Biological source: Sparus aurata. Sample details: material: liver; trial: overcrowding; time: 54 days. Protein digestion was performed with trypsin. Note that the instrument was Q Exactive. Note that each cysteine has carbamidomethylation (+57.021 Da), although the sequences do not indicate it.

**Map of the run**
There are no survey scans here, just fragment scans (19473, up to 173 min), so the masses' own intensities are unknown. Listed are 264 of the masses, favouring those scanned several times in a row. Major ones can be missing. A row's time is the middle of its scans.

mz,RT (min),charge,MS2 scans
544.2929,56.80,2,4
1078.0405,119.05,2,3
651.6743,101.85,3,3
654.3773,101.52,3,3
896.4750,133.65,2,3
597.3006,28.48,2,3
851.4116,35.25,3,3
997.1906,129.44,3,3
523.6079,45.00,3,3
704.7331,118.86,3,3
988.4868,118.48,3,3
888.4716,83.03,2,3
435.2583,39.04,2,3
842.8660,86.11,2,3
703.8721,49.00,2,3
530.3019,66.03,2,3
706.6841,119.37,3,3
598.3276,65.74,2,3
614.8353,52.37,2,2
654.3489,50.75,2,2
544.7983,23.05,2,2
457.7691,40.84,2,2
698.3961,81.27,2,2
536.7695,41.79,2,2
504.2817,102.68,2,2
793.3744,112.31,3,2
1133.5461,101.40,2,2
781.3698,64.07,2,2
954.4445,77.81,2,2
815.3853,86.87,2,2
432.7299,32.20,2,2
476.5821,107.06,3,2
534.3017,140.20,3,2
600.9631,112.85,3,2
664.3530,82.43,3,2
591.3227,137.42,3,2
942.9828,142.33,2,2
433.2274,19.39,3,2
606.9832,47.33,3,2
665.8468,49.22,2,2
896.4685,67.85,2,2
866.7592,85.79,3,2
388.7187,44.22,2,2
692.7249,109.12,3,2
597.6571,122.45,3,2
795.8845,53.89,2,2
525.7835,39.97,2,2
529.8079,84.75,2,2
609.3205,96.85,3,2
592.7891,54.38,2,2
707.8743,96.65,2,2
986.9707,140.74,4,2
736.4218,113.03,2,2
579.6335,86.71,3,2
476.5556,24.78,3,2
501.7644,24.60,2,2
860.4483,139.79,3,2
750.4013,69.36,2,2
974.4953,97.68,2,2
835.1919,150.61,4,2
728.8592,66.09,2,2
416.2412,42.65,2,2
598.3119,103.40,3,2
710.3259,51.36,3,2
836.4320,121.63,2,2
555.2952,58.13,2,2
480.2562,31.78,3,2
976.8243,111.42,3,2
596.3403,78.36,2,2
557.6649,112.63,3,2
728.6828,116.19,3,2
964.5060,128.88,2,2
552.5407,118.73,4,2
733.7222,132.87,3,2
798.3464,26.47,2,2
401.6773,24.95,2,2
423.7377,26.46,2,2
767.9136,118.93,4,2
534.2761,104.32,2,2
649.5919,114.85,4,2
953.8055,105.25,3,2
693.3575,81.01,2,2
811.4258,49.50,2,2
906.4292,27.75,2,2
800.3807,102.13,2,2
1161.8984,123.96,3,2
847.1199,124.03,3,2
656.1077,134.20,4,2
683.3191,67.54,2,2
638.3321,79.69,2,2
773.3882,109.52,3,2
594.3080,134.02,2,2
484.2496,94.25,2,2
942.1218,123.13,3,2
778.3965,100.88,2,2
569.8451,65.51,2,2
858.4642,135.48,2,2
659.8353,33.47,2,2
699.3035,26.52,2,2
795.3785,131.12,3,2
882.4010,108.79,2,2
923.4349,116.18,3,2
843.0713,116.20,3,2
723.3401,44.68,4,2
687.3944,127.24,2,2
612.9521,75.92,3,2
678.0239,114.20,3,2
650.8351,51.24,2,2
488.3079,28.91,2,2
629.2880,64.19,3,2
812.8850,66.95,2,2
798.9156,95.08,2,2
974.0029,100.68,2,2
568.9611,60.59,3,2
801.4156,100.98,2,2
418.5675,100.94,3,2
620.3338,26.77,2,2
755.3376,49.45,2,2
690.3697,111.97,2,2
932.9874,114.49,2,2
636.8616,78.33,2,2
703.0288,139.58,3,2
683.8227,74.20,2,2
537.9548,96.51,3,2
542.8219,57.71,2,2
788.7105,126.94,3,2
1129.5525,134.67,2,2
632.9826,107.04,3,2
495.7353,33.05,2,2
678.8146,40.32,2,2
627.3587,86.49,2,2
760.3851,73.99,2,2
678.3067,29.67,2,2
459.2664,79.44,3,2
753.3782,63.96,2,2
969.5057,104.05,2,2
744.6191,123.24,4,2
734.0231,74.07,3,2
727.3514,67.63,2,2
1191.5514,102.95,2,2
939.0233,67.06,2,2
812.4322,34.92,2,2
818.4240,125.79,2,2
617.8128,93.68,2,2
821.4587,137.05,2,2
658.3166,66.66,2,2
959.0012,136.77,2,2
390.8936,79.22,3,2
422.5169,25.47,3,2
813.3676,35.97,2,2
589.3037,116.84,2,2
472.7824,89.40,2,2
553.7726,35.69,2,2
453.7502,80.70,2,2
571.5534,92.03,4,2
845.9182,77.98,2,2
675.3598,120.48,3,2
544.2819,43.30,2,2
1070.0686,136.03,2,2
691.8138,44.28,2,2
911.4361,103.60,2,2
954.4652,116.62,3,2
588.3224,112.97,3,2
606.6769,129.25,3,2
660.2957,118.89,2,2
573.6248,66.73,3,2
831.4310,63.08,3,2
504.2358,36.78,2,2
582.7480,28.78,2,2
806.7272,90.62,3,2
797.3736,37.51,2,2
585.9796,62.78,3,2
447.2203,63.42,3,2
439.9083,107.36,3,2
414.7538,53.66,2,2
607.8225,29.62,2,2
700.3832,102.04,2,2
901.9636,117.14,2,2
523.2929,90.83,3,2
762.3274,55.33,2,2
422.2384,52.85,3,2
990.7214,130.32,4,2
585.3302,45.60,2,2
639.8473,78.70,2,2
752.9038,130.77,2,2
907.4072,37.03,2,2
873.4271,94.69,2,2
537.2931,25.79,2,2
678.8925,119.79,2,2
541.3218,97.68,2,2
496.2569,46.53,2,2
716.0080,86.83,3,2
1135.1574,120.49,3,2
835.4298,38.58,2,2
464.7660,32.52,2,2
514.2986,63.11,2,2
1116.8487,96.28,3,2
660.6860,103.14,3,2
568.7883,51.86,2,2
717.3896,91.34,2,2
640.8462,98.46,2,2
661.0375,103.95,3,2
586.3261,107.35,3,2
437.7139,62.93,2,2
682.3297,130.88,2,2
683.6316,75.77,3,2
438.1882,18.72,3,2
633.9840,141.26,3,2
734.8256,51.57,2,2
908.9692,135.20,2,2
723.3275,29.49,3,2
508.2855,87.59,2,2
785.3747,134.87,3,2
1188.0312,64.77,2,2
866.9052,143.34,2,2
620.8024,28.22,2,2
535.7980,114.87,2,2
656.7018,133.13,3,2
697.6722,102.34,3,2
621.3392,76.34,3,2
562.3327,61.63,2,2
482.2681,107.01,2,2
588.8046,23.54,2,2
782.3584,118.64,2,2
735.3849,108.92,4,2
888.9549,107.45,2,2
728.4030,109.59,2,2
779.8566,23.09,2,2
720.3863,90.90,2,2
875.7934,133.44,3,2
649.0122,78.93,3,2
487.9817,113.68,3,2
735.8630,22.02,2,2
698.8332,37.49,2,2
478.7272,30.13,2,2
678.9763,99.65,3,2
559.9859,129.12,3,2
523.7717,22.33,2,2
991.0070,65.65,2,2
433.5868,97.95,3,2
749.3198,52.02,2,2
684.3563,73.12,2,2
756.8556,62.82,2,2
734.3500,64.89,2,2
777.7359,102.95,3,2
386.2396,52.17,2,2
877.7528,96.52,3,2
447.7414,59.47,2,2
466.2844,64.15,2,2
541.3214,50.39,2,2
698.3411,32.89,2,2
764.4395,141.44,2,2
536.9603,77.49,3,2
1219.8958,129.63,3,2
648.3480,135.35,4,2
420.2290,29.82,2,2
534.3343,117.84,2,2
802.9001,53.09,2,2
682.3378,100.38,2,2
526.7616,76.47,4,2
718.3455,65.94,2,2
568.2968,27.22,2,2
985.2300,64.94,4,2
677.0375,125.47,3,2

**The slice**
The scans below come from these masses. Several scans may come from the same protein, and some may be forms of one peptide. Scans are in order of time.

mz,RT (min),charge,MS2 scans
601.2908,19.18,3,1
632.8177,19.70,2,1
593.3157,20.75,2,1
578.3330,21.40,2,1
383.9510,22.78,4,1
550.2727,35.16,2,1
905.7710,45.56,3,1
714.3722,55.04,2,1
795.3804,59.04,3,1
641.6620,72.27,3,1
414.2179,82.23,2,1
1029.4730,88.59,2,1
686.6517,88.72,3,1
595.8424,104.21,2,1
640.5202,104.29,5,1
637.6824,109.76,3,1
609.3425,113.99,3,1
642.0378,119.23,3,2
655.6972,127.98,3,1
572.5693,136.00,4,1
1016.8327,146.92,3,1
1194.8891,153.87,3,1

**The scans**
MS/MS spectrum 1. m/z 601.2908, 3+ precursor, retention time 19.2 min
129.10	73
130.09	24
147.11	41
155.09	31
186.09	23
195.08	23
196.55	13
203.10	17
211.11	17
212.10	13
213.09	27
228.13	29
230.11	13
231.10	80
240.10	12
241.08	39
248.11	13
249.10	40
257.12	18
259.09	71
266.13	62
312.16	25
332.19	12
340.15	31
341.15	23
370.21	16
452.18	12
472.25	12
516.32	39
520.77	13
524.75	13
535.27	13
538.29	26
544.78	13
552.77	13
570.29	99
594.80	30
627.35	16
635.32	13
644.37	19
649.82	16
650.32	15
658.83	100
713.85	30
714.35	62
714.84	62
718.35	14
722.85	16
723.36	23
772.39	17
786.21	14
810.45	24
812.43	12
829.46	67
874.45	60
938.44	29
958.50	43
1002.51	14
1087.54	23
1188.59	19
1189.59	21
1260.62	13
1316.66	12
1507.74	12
Ions assigned: y1 +K (147.11) | y5 (516.32) | y6 +Q (644.37) | y8 +GQ (829.46) | y9 +E (958.50) | y10 +E (1087.54) | y11 +T (1188.59) | y11++ (594.80) | y13 +GA (1316.66) | y13++ (658.83) | y14++ +Q (722.85) | y15++ +V (772.39) | b2 +EE (259.09) | y1-H2O (129.10) | y1-NH3 (130.09) | y6-NH3 (627.35) | y8-NH3 (812.43) | y10-H2O++ (535.27) | y13-H2O++ (649.82) | y13-NH3++ (650.32) | y14-H2O++ (713.85) | y14-NH3++ (714.35) | b2-H2O (241.08) | b3-H2O (340.15) | a2 (231.10) | int QG (186.09) | int GAT-H2O (212.10) | int VQ (228.13) | int GAT (230.11) | int QQ (257.12) | int GPSK (370.21) | y14-NH3++ M+1 (714.84) | y14++ M+1 (723.36) | y11 M+1 (1189.59)
Candidates:
1) EEVQGATEEGQQGPSKK (prob. 0.99)
Source protein: Aspartate--tRNA ligase, cytoplasmic (DARS1, A0A671XKG4)

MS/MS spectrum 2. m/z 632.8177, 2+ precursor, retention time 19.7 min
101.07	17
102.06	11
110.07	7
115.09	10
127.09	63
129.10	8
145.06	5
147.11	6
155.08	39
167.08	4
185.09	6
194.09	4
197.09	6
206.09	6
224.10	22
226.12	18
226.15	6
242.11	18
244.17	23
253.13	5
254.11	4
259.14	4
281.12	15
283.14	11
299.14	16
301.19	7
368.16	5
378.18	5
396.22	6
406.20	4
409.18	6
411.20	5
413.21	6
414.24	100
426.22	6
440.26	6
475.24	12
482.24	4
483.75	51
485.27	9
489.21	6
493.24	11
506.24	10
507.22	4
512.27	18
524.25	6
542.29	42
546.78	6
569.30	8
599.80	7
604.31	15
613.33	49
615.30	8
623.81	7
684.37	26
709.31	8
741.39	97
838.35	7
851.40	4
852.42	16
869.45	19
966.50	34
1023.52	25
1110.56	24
Ions assigned: y1 +K (147.11) | y2 +P (244.17) | y3 +G (301.19) | y4 +P[+15.9949] (414.24) | y5 +A (485.27) | y6 +G (542.29) | y7 +A (613.33) | y8 +A (684.37) | y9 +G (741.39) | y10 +Q (869.45) | y11 +P (966.50) | y11++ (483.75) | y12 +G (1023.52) | y12++ (512.27) | y13 +S (1110.56) | y14++ +P (604.31) | b2 +GP (155.08) | b3 +S (242.11) | b4 +G (299.14) | b6 +PQ (524.25) | b11 (851.40) | y1-H2O (129.10) | y2-H2O (226.15) | y4-H2O (396.22) | y10-NH3 (852.42) | y11-NH3++ (475.24) | y13-H2O++ (546.78) | b3-H2O (224.10) | b4-H2O (281.12) | b5-H2O (378.18) | b6-H2O (506.24) | b6-NH3 (507.22) | a2 (127.09) | prec-H2O++ (623.81) | int SG (145.06) | int PS-H2O (167.08) | int PS (185.09) | int PQ (226.12) | int GPQ (283.14) | int PQGAAG (482.24) | immonium Q (101.07)
Candidates:
1) GPSGPQGAAGAP[+15.9949]GPK (prob. 0.90)
Source protein: Collagen, type I, alpha 1a (col1a1a, A0A671YMN4)

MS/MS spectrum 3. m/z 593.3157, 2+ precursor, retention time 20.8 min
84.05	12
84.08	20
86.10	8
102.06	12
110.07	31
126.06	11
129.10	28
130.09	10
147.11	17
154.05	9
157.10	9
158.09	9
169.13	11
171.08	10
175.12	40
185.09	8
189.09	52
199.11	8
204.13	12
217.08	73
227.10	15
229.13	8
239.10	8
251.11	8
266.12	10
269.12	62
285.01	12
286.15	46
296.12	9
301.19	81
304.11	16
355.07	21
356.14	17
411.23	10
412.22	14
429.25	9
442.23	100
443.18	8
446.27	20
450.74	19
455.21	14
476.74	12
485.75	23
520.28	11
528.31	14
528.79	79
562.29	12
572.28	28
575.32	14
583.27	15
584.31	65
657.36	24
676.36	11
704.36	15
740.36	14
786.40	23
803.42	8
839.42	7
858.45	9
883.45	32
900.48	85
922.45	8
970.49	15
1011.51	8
Ions assigned: y1 +R (175.12) | y4 +VTA (446.27) | y5 +E (575.32) | y6 +E (704.36) | y7 +V (803.42) | y8 +P (900.48) | y8++ (450.74) | y9++ +R (528.79) | b2 +ER (286.15) | b6 (740.36) | b7 +V (839.42) | b9 +TA (1011.51) | y1-NH3 (158.09) | y2-NH3 (229.13) | y4-NH3 (429.25) | y7-NH3 (786.40) | y8-NH3 (883.45) | y8-NH3++ (442.23) | y9-NH3++ (520.28) | b2-NH3 (269.12) | b8-H2O (922.45) | a1 (102.06) | prec-H2O++ (584.31) | int PVEE (455.21) | immonium E-H2O (84.05)
Candidates:
1) ERPVEEVTAR (prob. 0.99)
Source protein: MICOS complex subunit MIC60 (IMMT, A0A671VUM2)
Apparently also in the isolation window: SESPEEVQPGK/2 at m/z 593.78, with y1 (147.11) | y2 (204.13) | b2 (217.08) | y3 (301.19) | b3 (304.11) | y5 (528.31) | y6 (657.36) | y9 (970.49)

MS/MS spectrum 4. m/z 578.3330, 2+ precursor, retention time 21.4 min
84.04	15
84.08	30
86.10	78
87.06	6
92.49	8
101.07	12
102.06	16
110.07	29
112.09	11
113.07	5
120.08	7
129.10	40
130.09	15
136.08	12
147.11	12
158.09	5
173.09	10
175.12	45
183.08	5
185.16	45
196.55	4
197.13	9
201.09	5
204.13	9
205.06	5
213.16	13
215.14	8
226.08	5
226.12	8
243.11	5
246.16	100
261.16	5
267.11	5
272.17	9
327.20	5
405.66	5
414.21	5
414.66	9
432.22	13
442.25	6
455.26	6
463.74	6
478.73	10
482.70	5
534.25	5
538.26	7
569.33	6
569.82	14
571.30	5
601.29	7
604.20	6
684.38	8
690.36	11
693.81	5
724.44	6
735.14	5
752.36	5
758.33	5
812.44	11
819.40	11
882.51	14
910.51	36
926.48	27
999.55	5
Ions assigned: y1 +R (175.12) | y2 +A (246.16) | y4 +GE (432.22) | b2 +LV (213.16) | b3 +N (327.20) | b4 +Q (455.26) | b6 +LR (724.44) | b8 +GE (910.51) | y1-NH3 (158.09) | y4-H2O (414.21) | y5-NH3 (571.30) | y6-NH3 (684.38) | y7-NH3 (812.44) | y8-NH3 (926.48) | y8-NH3++ (463.74) | a2 (185.16) | a8 (882.51) | prec-H2O++ (569.33) | prec-NH3++ (569.82) | int EA-CO (173.09) | int EA-H2O (183.08) | int EA (201.09) | int NQ (243.11) | immonium E-H2O (84.04) | immonium L/I (86.10) | immonium N (87.06) | immonium Q (101.07) | immonium E (102.06) | immonium R-NH3 (112.09)
Candidates:
1) LVNQLRGEAR (prob. 0.99)
Source protein: MICOS complex subunit MIC60 (IMMT, A0A671VUM2)

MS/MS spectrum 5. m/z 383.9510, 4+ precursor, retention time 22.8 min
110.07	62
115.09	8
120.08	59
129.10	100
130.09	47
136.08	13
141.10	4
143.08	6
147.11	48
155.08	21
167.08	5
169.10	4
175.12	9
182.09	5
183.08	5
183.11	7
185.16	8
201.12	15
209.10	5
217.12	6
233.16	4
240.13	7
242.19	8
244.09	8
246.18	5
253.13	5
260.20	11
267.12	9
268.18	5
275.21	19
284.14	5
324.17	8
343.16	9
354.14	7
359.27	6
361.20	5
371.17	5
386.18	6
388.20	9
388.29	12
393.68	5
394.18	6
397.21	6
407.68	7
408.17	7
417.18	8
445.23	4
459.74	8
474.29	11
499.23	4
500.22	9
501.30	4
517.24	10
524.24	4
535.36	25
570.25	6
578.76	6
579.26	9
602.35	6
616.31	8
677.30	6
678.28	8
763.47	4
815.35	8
Ions assigned: y1 +K (147.11) | y2 +L (260.20) | y3 +V (359.27) | y4 +D (474.29) | y5 +Q (602.35) | y12+++ (445.23) | y1-H2O (129.10) | y1-NH3 (130.09) | y2-H2O (242.19) | b2-H2O (182.09) | b2-NH3 (183.08) | b3-H2O (253.13) | b4-H2O (324.17) | b7-H2O (677.30) | b7-NH3 (678.28) | b8-NH3 (815.35) | b8-H2O++ (407.68) | b8-NH3++ (408.17) | b11-H2O++ (578.76) | b11-NH3++ (579.26) | int VQD (343.16) | int HTD (354.14) | immonium H (110.07)
Candidates:
1) QAAAHTDHVQDVLK (prob. 0.90)
Source protein: MICOS complex subunit MIC60 (IMMT, A0A671VUM2)

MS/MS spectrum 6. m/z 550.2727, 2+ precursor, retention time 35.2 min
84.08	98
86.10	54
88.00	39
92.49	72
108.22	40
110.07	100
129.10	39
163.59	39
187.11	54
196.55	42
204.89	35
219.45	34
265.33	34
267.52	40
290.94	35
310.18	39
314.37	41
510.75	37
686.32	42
Ions assigned: y6 (686.32) | b2 +SV (187.11) | y1-H2O (129.10) | immonium K-NH3 (84.08) | immonium L/I (86.10) | immonium H (110.07)
Candidates:
1) SVNISEHGEK (prob. 0.60)
Source protein: Inositol polyphosphate-4-phosphatase type I A (INPP4A, A0A671Y8L6), if the peptide is right

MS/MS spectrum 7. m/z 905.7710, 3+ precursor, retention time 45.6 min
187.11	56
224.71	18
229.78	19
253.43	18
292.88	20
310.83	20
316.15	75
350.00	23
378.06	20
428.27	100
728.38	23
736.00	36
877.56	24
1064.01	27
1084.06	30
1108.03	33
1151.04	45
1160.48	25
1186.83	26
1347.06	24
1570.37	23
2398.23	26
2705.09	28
Ions assigned: y3 +PRR (428.27) | y6 +AND (728.38) | y19++ (1064.01) | y21++ +SS (1151.04) | b2 +SV (187.11) | b3 +E (316.15)
Candidates:
1) SVEVSSTGEPITHTGQVYDANDPRR (prob. 0.90)
Source protein: NADH dehydrogenase [ubiquinone] iron-sulfur protein 6, mitochondrial (NDUFS6, A0A2D1CHC7)

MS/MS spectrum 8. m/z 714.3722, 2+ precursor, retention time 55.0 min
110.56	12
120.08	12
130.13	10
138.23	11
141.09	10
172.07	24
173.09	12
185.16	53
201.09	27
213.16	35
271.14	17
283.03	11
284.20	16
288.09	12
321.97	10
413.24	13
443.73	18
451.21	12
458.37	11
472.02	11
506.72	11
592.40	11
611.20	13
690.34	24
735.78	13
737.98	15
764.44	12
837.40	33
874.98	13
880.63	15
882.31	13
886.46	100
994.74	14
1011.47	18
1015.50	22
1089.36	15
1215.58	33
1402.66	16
Ions assigned: y6 (690.34) | y8 +PV (886.46) | y8++ (443.73) | y9 +E (1015.50) | y11 +AE (1215.58) | b2 +LV (213.16) | b3 +A (284.20) | b4 +E (413.24) | a2 (185.16) | int AE-CO (173.09) | int AE (201.09)
Candidates:
1) LVAEEPVTDVEAR (prob. 0.90)
Source protein: NADH dehydrogenase [ubiquinone] iron-sulfur protein 6, mitochondrial (NDUFS6, A0A2D1CHC7)

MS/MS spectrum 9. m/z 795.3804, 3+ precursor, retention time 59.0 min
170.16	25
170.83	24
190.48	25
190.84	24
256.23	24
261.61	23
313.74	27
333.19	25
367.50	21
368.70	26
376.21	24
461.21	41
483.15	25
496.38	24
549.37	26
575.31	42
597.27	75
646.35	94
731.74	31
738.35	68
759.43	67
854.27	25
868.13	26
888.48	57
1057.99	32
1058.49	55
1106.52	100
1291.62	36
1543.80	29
Ions assigned: y5 (575.31) | y6 +A (646.35) | y7 +L (759.43) | y8 +E (888.48) | y12 (1291.62) | y19++ (1057.99) | y20++ +P (1106.52) | y19++ M+1 (1058.49)
Candidates:
1) ATPGSERHEQTGNMELAEALSR (prob. 0.90)
Source protein: Dolichyl-diphosphooligosaccharide--protein glycosyltransferase 48 kDa subunit (DDOST, A0A671URB6)

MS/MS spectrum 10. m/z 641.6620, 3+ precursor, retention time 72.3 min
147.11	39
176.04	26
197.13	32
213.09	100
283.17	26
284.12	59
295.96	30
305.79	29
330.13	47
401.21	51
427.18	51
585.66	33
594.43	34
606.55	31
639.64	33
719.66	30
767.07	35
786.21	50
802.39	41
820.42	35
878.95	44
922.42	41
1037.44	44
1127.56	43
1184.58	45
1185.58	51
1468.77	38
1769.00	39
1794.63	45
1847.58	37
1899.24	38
Ions assigned: y1 +K (147.11) | y8 (802.39) | y11 +PEV (1127.56) | y12 +G (1184.58) | y16++ (820.42) | b3 +APD (284.12) | int DVD (330.13) | int PDVD (427.18) | y12 M+1 (1185.58)
Candidates:
1) APDVDIKGPEVDIEGPSGK (prob. 0.90)
Source protein: AHNAK nucleoprotein (AHNAK, A0A671VWS5)

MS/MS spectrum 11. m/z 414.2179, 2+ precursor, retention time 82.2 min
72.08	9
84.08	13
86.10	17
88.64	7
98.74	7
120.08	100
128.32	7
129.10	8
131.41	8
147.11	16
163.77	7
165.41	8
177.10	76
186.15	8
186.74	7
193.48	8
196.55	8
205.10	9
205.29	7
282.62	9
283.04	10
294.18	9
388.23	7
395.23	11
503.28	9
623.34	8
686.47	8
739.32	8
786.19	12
Ions assigned: y1 +K (147.11) | y2 +F (294.18) | y3 +T (395.23) | y5 +DI (623.34) | b2 +GF (205.10) | y1-H2O (129.10) | a2 (177.10) | immonium K-NH3 (84.08) | immonium L/I (86.10) | immonium F (120.08)
Candidates:
1) GFDITFK (prob. 0.95)
Source protein: Dolichyl-diphosphooligosaccharide--protein glycosyltransferase 48 kDa subunit (DDOST, A0A671URB6)

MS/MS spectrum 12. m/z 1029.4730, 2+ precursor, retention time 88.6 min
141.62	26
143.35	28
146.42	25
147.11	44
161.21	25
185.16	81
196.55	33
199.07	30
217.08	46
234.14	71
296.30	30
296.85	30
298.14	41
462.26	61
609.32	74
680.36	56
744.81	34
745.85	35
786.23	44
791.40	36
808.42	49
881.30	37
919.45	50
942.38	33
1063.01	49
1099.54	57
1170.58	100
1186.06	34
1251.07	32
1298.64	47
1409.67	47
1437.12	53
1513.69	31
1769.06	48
Ions assigned: y1 +K (147.11) | y2 +S (234.14) | y4 +DI (462.26) | y5 +F (609.32) | y6 +A (680.36) | y7 +Q (808.42) | y9 +YQ (1099.54) | y10 +A (1170.58) | y11 +Q (1298.64) | b2 +DT (217.08) | y7-NH3 (791.40) | y8-NH3 (919.45) | y12-NH3 (1409.67) | b2-H2O (199.07) | b3-H2O (298.14) | b9-NH3 (942.38)
Candidates:
1) DTVDNSQQAYQQAFDISK (prob. 0.99)
Source protein: Tyrosine 3-monooxygenase/tryptophan 5-monooxygenase activation protein beta (YWHAB, A0A671XKB9)

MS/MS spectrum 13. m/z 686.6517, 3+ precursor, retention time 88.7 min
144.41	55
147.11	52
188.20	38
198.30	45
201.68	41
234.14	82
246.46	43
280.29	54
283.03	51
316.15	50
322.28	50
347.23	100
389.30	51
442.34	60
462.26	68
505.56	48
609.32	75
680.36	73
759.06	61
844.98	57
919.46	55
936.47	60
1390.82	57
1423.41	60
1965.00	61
The same neutral mass as scan 12, at another charge and at about the same time. Shared peaks include scan 12's y1, y2, y4, y5 and y6.
Ions assigned: y1 +K (147.11) | y2 +S (234.14) | y3 +I (347.23) | y4 +D (462.26) | y5 +F (609.32) | y6 +A (680.36) | y8 +QQ (936.47) | b3 +DTV (316.15) | y8-NH3 (919.46)
Candidates:
1) DTVDNSQQAYQQAFDISK (prob. 0.90)
Source protein: Tyrosine 3-monooxygenase/tryptophan 5-monooxygenase activation protein beta (YWHAB, A0A671XKB9)

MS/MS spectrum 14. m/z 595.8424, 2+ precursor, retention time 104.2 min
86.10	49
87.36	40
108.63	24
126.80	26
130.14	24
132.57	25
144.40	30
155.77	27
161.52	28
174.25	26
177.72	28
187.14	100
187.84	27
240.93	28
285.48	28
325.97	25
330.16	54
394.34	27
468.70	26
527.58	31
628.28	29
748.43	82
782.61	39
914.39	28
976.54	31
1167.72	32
Ions assigned: y6 (748.43) | y8 +DL (976.54) | b3 +TLD (330.16) | a2 (187.14) | immonium L/I (86.10)
Candidates:
1) TLDLPIYVTR (prob. 0.90)
Source protein: Coatomer subunit alpha (COPA, A0A671W9R9)

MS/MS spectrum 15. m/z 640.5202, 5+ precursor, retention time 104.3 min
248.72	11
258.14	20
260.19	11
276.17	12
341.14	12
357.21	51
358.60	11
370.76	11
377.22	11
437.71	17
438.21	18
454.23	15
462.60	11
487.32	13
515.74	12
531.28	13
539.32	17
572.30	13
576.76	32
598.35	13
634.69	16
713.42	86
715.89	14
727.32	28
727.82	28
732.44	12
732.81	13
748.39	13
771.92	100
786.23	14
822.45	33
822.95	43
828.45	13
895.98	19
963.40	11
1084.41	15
Ions assigned: y2 +LK (260.19) | y4 +NL (487.32) | y6 +PE (713.42) | y6++ (357.21) | y7 +D (828.45) | b3 +TGV (258.14) | b8++ (437.71) | b10++ +YD (576.76) | b13++ +VSD (727.32) | int PEN (341.14) | int PENL (454.23) | b8++ M+1 (438.21) | b13++ M+1 (727.82)
Candidates:
1) TGVIDHHNYDVSDPGEHTLIVADPENLLK (prob. 0.90)
Source protein: Dolichyl-diphosphooligosaccharide--protein glycosyltransferase 48 kDa subunit (DDOST, A0A671URB6)

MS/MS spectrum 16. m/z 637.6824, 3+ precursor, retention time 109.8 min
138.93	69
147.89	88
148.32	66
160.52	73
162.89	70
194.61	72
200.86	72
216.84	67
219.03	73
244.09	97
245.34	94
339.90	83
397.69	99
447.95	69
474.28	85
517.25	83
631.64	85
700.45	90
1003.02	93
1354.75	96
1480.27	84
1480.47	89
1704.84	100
Ions assigned: y3 +WLR (474.28) | y5 +LI (700.45) | y11 (1354.75)
Candidates:
1) VQDLTPDKADQLIWLR (prob. 0.60)
Source protein: Aspartate--tRNA ligase, cytoplasmic (DARS1, A0A671XKG4), if the peptide is right

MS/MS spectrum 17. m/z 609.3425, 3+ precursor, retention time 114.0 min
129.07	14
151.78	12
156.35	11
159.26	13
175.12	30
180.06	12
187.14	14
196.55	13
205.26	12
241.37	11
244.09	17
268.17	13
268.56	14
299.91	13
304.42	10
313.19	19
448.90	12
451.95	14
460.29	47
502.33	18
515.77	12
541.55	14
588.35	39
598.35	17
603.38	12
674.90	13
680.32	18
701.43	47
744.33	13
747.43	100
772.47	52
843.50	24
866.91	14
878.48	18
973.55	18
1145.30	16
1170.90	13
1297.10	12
Ions assigned: y1 +R (175.12) | y4 +AIT (460.29) | y5 +Q (588.35) | y6 +L (701.43) | y7 +A (772.47) | y8 +A (843.50) | b6 (598.35) | b3-H2O (268.17) | int LQA (313.19)
Candidates:
1) ATLQAIGAQEAALQAITR (prob. 0.90)
Source protein: MICOS complex subunit MIC60 (IMMT, A0A671VUM2)

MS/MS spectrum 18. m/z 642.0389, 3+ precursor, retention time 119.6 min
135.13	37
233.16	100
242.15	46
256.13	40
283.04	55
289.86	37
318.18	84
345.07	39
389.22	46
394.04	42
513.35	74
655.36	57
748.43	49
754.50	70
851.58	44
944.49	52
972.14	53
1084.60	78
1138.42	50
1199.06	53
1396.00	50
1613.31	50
Ions assigned: y4 (513.35) | y7 +AGL (754.50) | y10 +SQD (1084.60) | y13++ +GPA (655.36) | b3 +LFG (318.18) | a2 (233.16) | int GLA (242.15) | int PAS (256.13) | int FGLA (389.22)
Candidates:
1) LFGLALGPASQDAGLPIRK (prob. 0.90)
Source protein: MICOS complex subunit MIC60 (IMMT, A0A671VUM2)

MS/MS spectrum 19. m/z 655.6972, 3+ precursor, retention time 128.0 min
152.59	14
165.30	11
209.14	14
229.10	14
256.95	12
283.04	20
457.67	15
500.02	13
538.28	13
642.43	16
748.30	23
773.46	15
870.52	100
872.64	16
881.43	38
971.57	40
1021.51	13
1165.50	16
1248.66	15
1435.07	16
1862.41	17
Ions assigned: y5 (642.43) | y6 +M (773.46) | y7 +P (870.52) | y8 +T (971.57) | b5 (538.28) | b10 (881.43) | a2 (209.14) | int PM (229.10)
Candidates:
1) HVGMIAGGTGITPMLQLIR (prob. 0.90)
Source protein: NADH-cytochrome b5 reductase (LOC115585987, A0A671VNW4)

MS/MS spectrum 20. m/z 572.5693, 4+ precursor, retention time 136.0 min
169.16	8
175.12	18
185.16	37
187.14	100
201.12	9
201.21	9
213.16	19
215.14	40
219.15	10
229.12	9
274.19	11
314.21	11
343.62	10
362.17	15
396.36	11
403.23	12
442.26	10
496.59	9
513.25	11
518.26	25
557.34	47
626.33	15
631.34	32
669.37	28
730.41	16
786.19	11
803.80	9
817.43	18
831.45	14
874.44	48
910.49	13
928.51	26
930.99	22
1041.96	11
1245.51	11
Ions assigned: y1 +R (175.12) | y5 (669.37) | y14++ (874.44) | y15++ +L (930.99) | b2 +TL (215.14) | b3 +V (314.21) | a2 (187.14)
Candidates:
1) TLVLLDNLNIRDTHSIFFR (prob. 0.90)
Source protein: Dolichyl-diphosphooligosaccharide--protein glycosyltransferase 48 kDa subunit (DDOST, A0A671URB6)

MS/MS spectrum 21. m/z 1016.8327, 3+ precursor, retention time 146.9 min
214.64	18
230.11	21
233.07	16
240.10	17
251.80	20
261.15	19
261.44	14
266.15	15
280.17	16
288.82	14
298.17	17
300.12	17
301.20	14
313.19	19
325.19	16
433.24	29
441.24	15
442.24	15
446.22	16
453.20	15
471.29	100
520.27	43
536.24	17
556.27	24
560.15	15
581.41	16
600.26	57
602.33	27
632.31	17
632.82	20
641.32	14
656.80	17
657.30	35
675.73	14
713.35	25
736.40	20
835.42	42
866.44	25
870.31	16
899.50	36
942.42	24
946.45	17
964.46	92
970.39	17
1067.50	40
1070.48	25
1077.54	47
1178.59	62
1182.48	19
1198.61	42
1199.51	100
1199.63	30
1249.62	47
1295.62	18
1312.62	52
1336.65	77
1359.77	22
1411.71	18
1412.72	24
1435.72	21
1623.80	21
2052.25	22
Ions assigned: y4 (433.24) | y5 +S (520.27) | y8 +DSL (835.42) | y9 +E (964.46) | y10 +L (1077.54) | y11 +T (1178.59) | y12 +A (1249.62) | y13 +S (1336.65) | y14 +V (1435.72) | y16 +TS (1623.80) | b3 +LAQ (313.19) | b4 +Q (441.24) | b5 +D (556.27) | b8 +QEE (942.42) | b9 +Q (1070.48) | b10 +E (1199.51) | y9-H2O (946.45) | y24-H2O++ (1295.62) | b10-NH3 (1182.48)
Candidates:
1) LAQQDQEEQEILTSVSATLEDSLSNTAK (prob. 0.99)
Source protein: MICOS complex subunit MIC60 (IMMT, A0A671VUM2)
Apparently also in the isolation window: DGIHSLLESDLTQLLVNPSDPTVMPLNK/3 at m/z 1016.20, with y2 (261.15) | y4 (471.29) | y5 (602.33) | b7 (736.40) | y8 (899.50) | b10 (1067.50) | y11 (1198.61) | y13 (1411.71)

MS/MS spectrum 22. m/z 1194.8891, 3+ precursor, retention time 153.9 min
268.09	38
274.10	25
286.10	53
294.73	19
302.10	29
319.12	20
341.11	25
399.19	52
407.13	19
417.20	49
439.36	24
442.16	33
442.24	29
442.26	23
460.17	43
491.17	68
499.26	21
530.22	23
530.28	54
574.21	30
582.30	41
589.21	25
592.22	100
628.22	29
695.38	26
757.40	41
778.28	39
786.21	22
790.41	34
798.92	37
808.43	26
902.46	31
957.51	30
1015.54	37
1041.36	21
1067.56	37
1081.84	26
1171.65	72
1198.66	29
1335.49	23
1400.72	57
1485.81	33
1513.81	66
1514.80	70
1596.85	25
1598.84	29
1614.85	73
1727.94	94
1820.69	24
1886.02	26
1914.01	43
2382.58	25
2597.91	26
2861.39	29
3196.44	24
Ions assigned: y3 +GEN (319.12) | y5 +GD (491.17) | y6 +T (592.22) | y8 +GE (778.28) | y13 (1335.49) | b4 (417.20) | b5 +I (530.28) | b8 +MQL (902.46) | b9 +L (1015.54) | b10 +R (1171.65) | b12 +DN (1400.72) | b13 +L (1513.81) | b13++ (757.40) | b14 +T (1614.85) | b15 +L (1727.94) | b25 (2861.39) | y3-NH3 (302.10) | y6-H2O (574.21) | b3-H2O (286.10) | b4-H2O (399.19) | b14-H2O (1596.85) | b14-H2O++ (798.92) | a13 (1485.81) | int TGD (274.10) | int NLTL (442.26) | int LRDN (499.26) | b13 M+1 (1514.80)
Candidates:
1) DSTLIMQLLRDNLTLW[+15.9949]TSENQADEGETGDGEN picked at isotope +1 (prob. 0.90)
Source protein: Tyrosine 3-monooxygenase/tryptophan 5-monooxygenase activation protein beta (YWHAB, A0A671XKB9)

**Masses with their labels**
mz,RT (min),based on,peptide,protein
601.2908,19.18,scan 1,EEVQGATEEGQQGPSKK,DARS1
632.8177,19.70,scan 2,GPSGPQGAAGAP[+15.9949]GPK,col1a1a
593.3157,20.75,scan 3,ERPVEEVTAR,IMMT
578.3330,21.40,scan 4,LVNQLRGEAR,IMMT
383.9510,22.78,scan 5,QAAAHTDHVQDVLK,IMMT
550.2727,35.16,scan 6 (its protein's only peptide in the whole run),SVNISEHGEK (uncertain),"INPP4A, if the peptide is right (rests on one peptide)"
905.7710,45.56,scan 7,SVEVSSTGEPITHTGQVYDANDPRR,NDUFS6
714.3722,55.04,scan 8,LVAEEPVTDVEAR,NDUFS6
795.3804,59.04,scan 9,ATPGSERHEQTGNMELAEALSR,DDOST
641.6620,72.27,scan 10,APDVDIKGPEVDIEGPSGK,AHNAK
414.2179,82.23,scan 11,GFDITFK,DDOST
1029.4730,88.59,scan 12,DTVDNSQQAYQQAFDISK,YWHAB
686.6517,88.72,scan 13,DTVDNSQQAYQQAFDISK,YWHAB
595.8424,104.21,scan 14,TLDLPIYVTR,COPA
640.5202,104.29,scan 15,TGVIDHHNYDVSDPGEHTLIVADPENLLK,DDOST
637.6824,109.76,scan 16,VQDLTPDKADQLIWLR (uncertain),"DARS1, if the peptide is right"
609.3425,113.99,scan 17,ATLQAIGAQEAALQAITR,IMMT
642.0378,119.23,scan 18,LFGLALGPASQDAGLPIRK,IMMT
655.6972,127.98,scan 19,HVGMIAGGTGITPMLQLIR,NADH-cytochrome b5 reductase (A0A671VNW4)
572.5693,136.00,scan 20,TLVLLDNLNIRDTHSIFFR,DDOST
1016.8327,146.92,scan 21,LAQQDQEEQEILTSVSATLEDSLSNTAK,IMMT
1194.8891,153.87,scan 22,DSTLIMQLLRDNLTLW[+15.9949]TSENQADEGETGDGEN picked at isotope +1,YWHAB

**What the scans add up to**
- Scans 3, 4, 5, 17, 18 and 21: 6 peptides of MICOS complex subunit MIC60 (IMMT, A0A671VUM2). These scans cover residues 81-99, 205-260, 489-502 and 712-721 of its 759 residues.
- Scans 7 and 8: 2 peptides of NADH dehydrogenase [ubiquinone] iron-sulfur protein 6, mitochondrial (NDUFS6, A0A2D1CHC7). These scans cover residues 33-57 and 75-87 of its 129 residues.
- Scans 9, 11, 15 and 20: 4 peptides of Dolichyl-diphosphooligosaccharide--protein glycosyltransferase 48 kDa subunit (DDOST, A0A671URB6). These scans cover residues 57-75, 81-87, 164-192 and 286-307 of its 466 residues.
- Scans 12, 13 and 22: 2 peptides of Tyrosine 3-monooxygenase/tryptophan 5-monooxygenase activation protein beta (YWHAB, A0A671XKB9). These scans cover residues 140-157 and 213-244 of its 244 residues.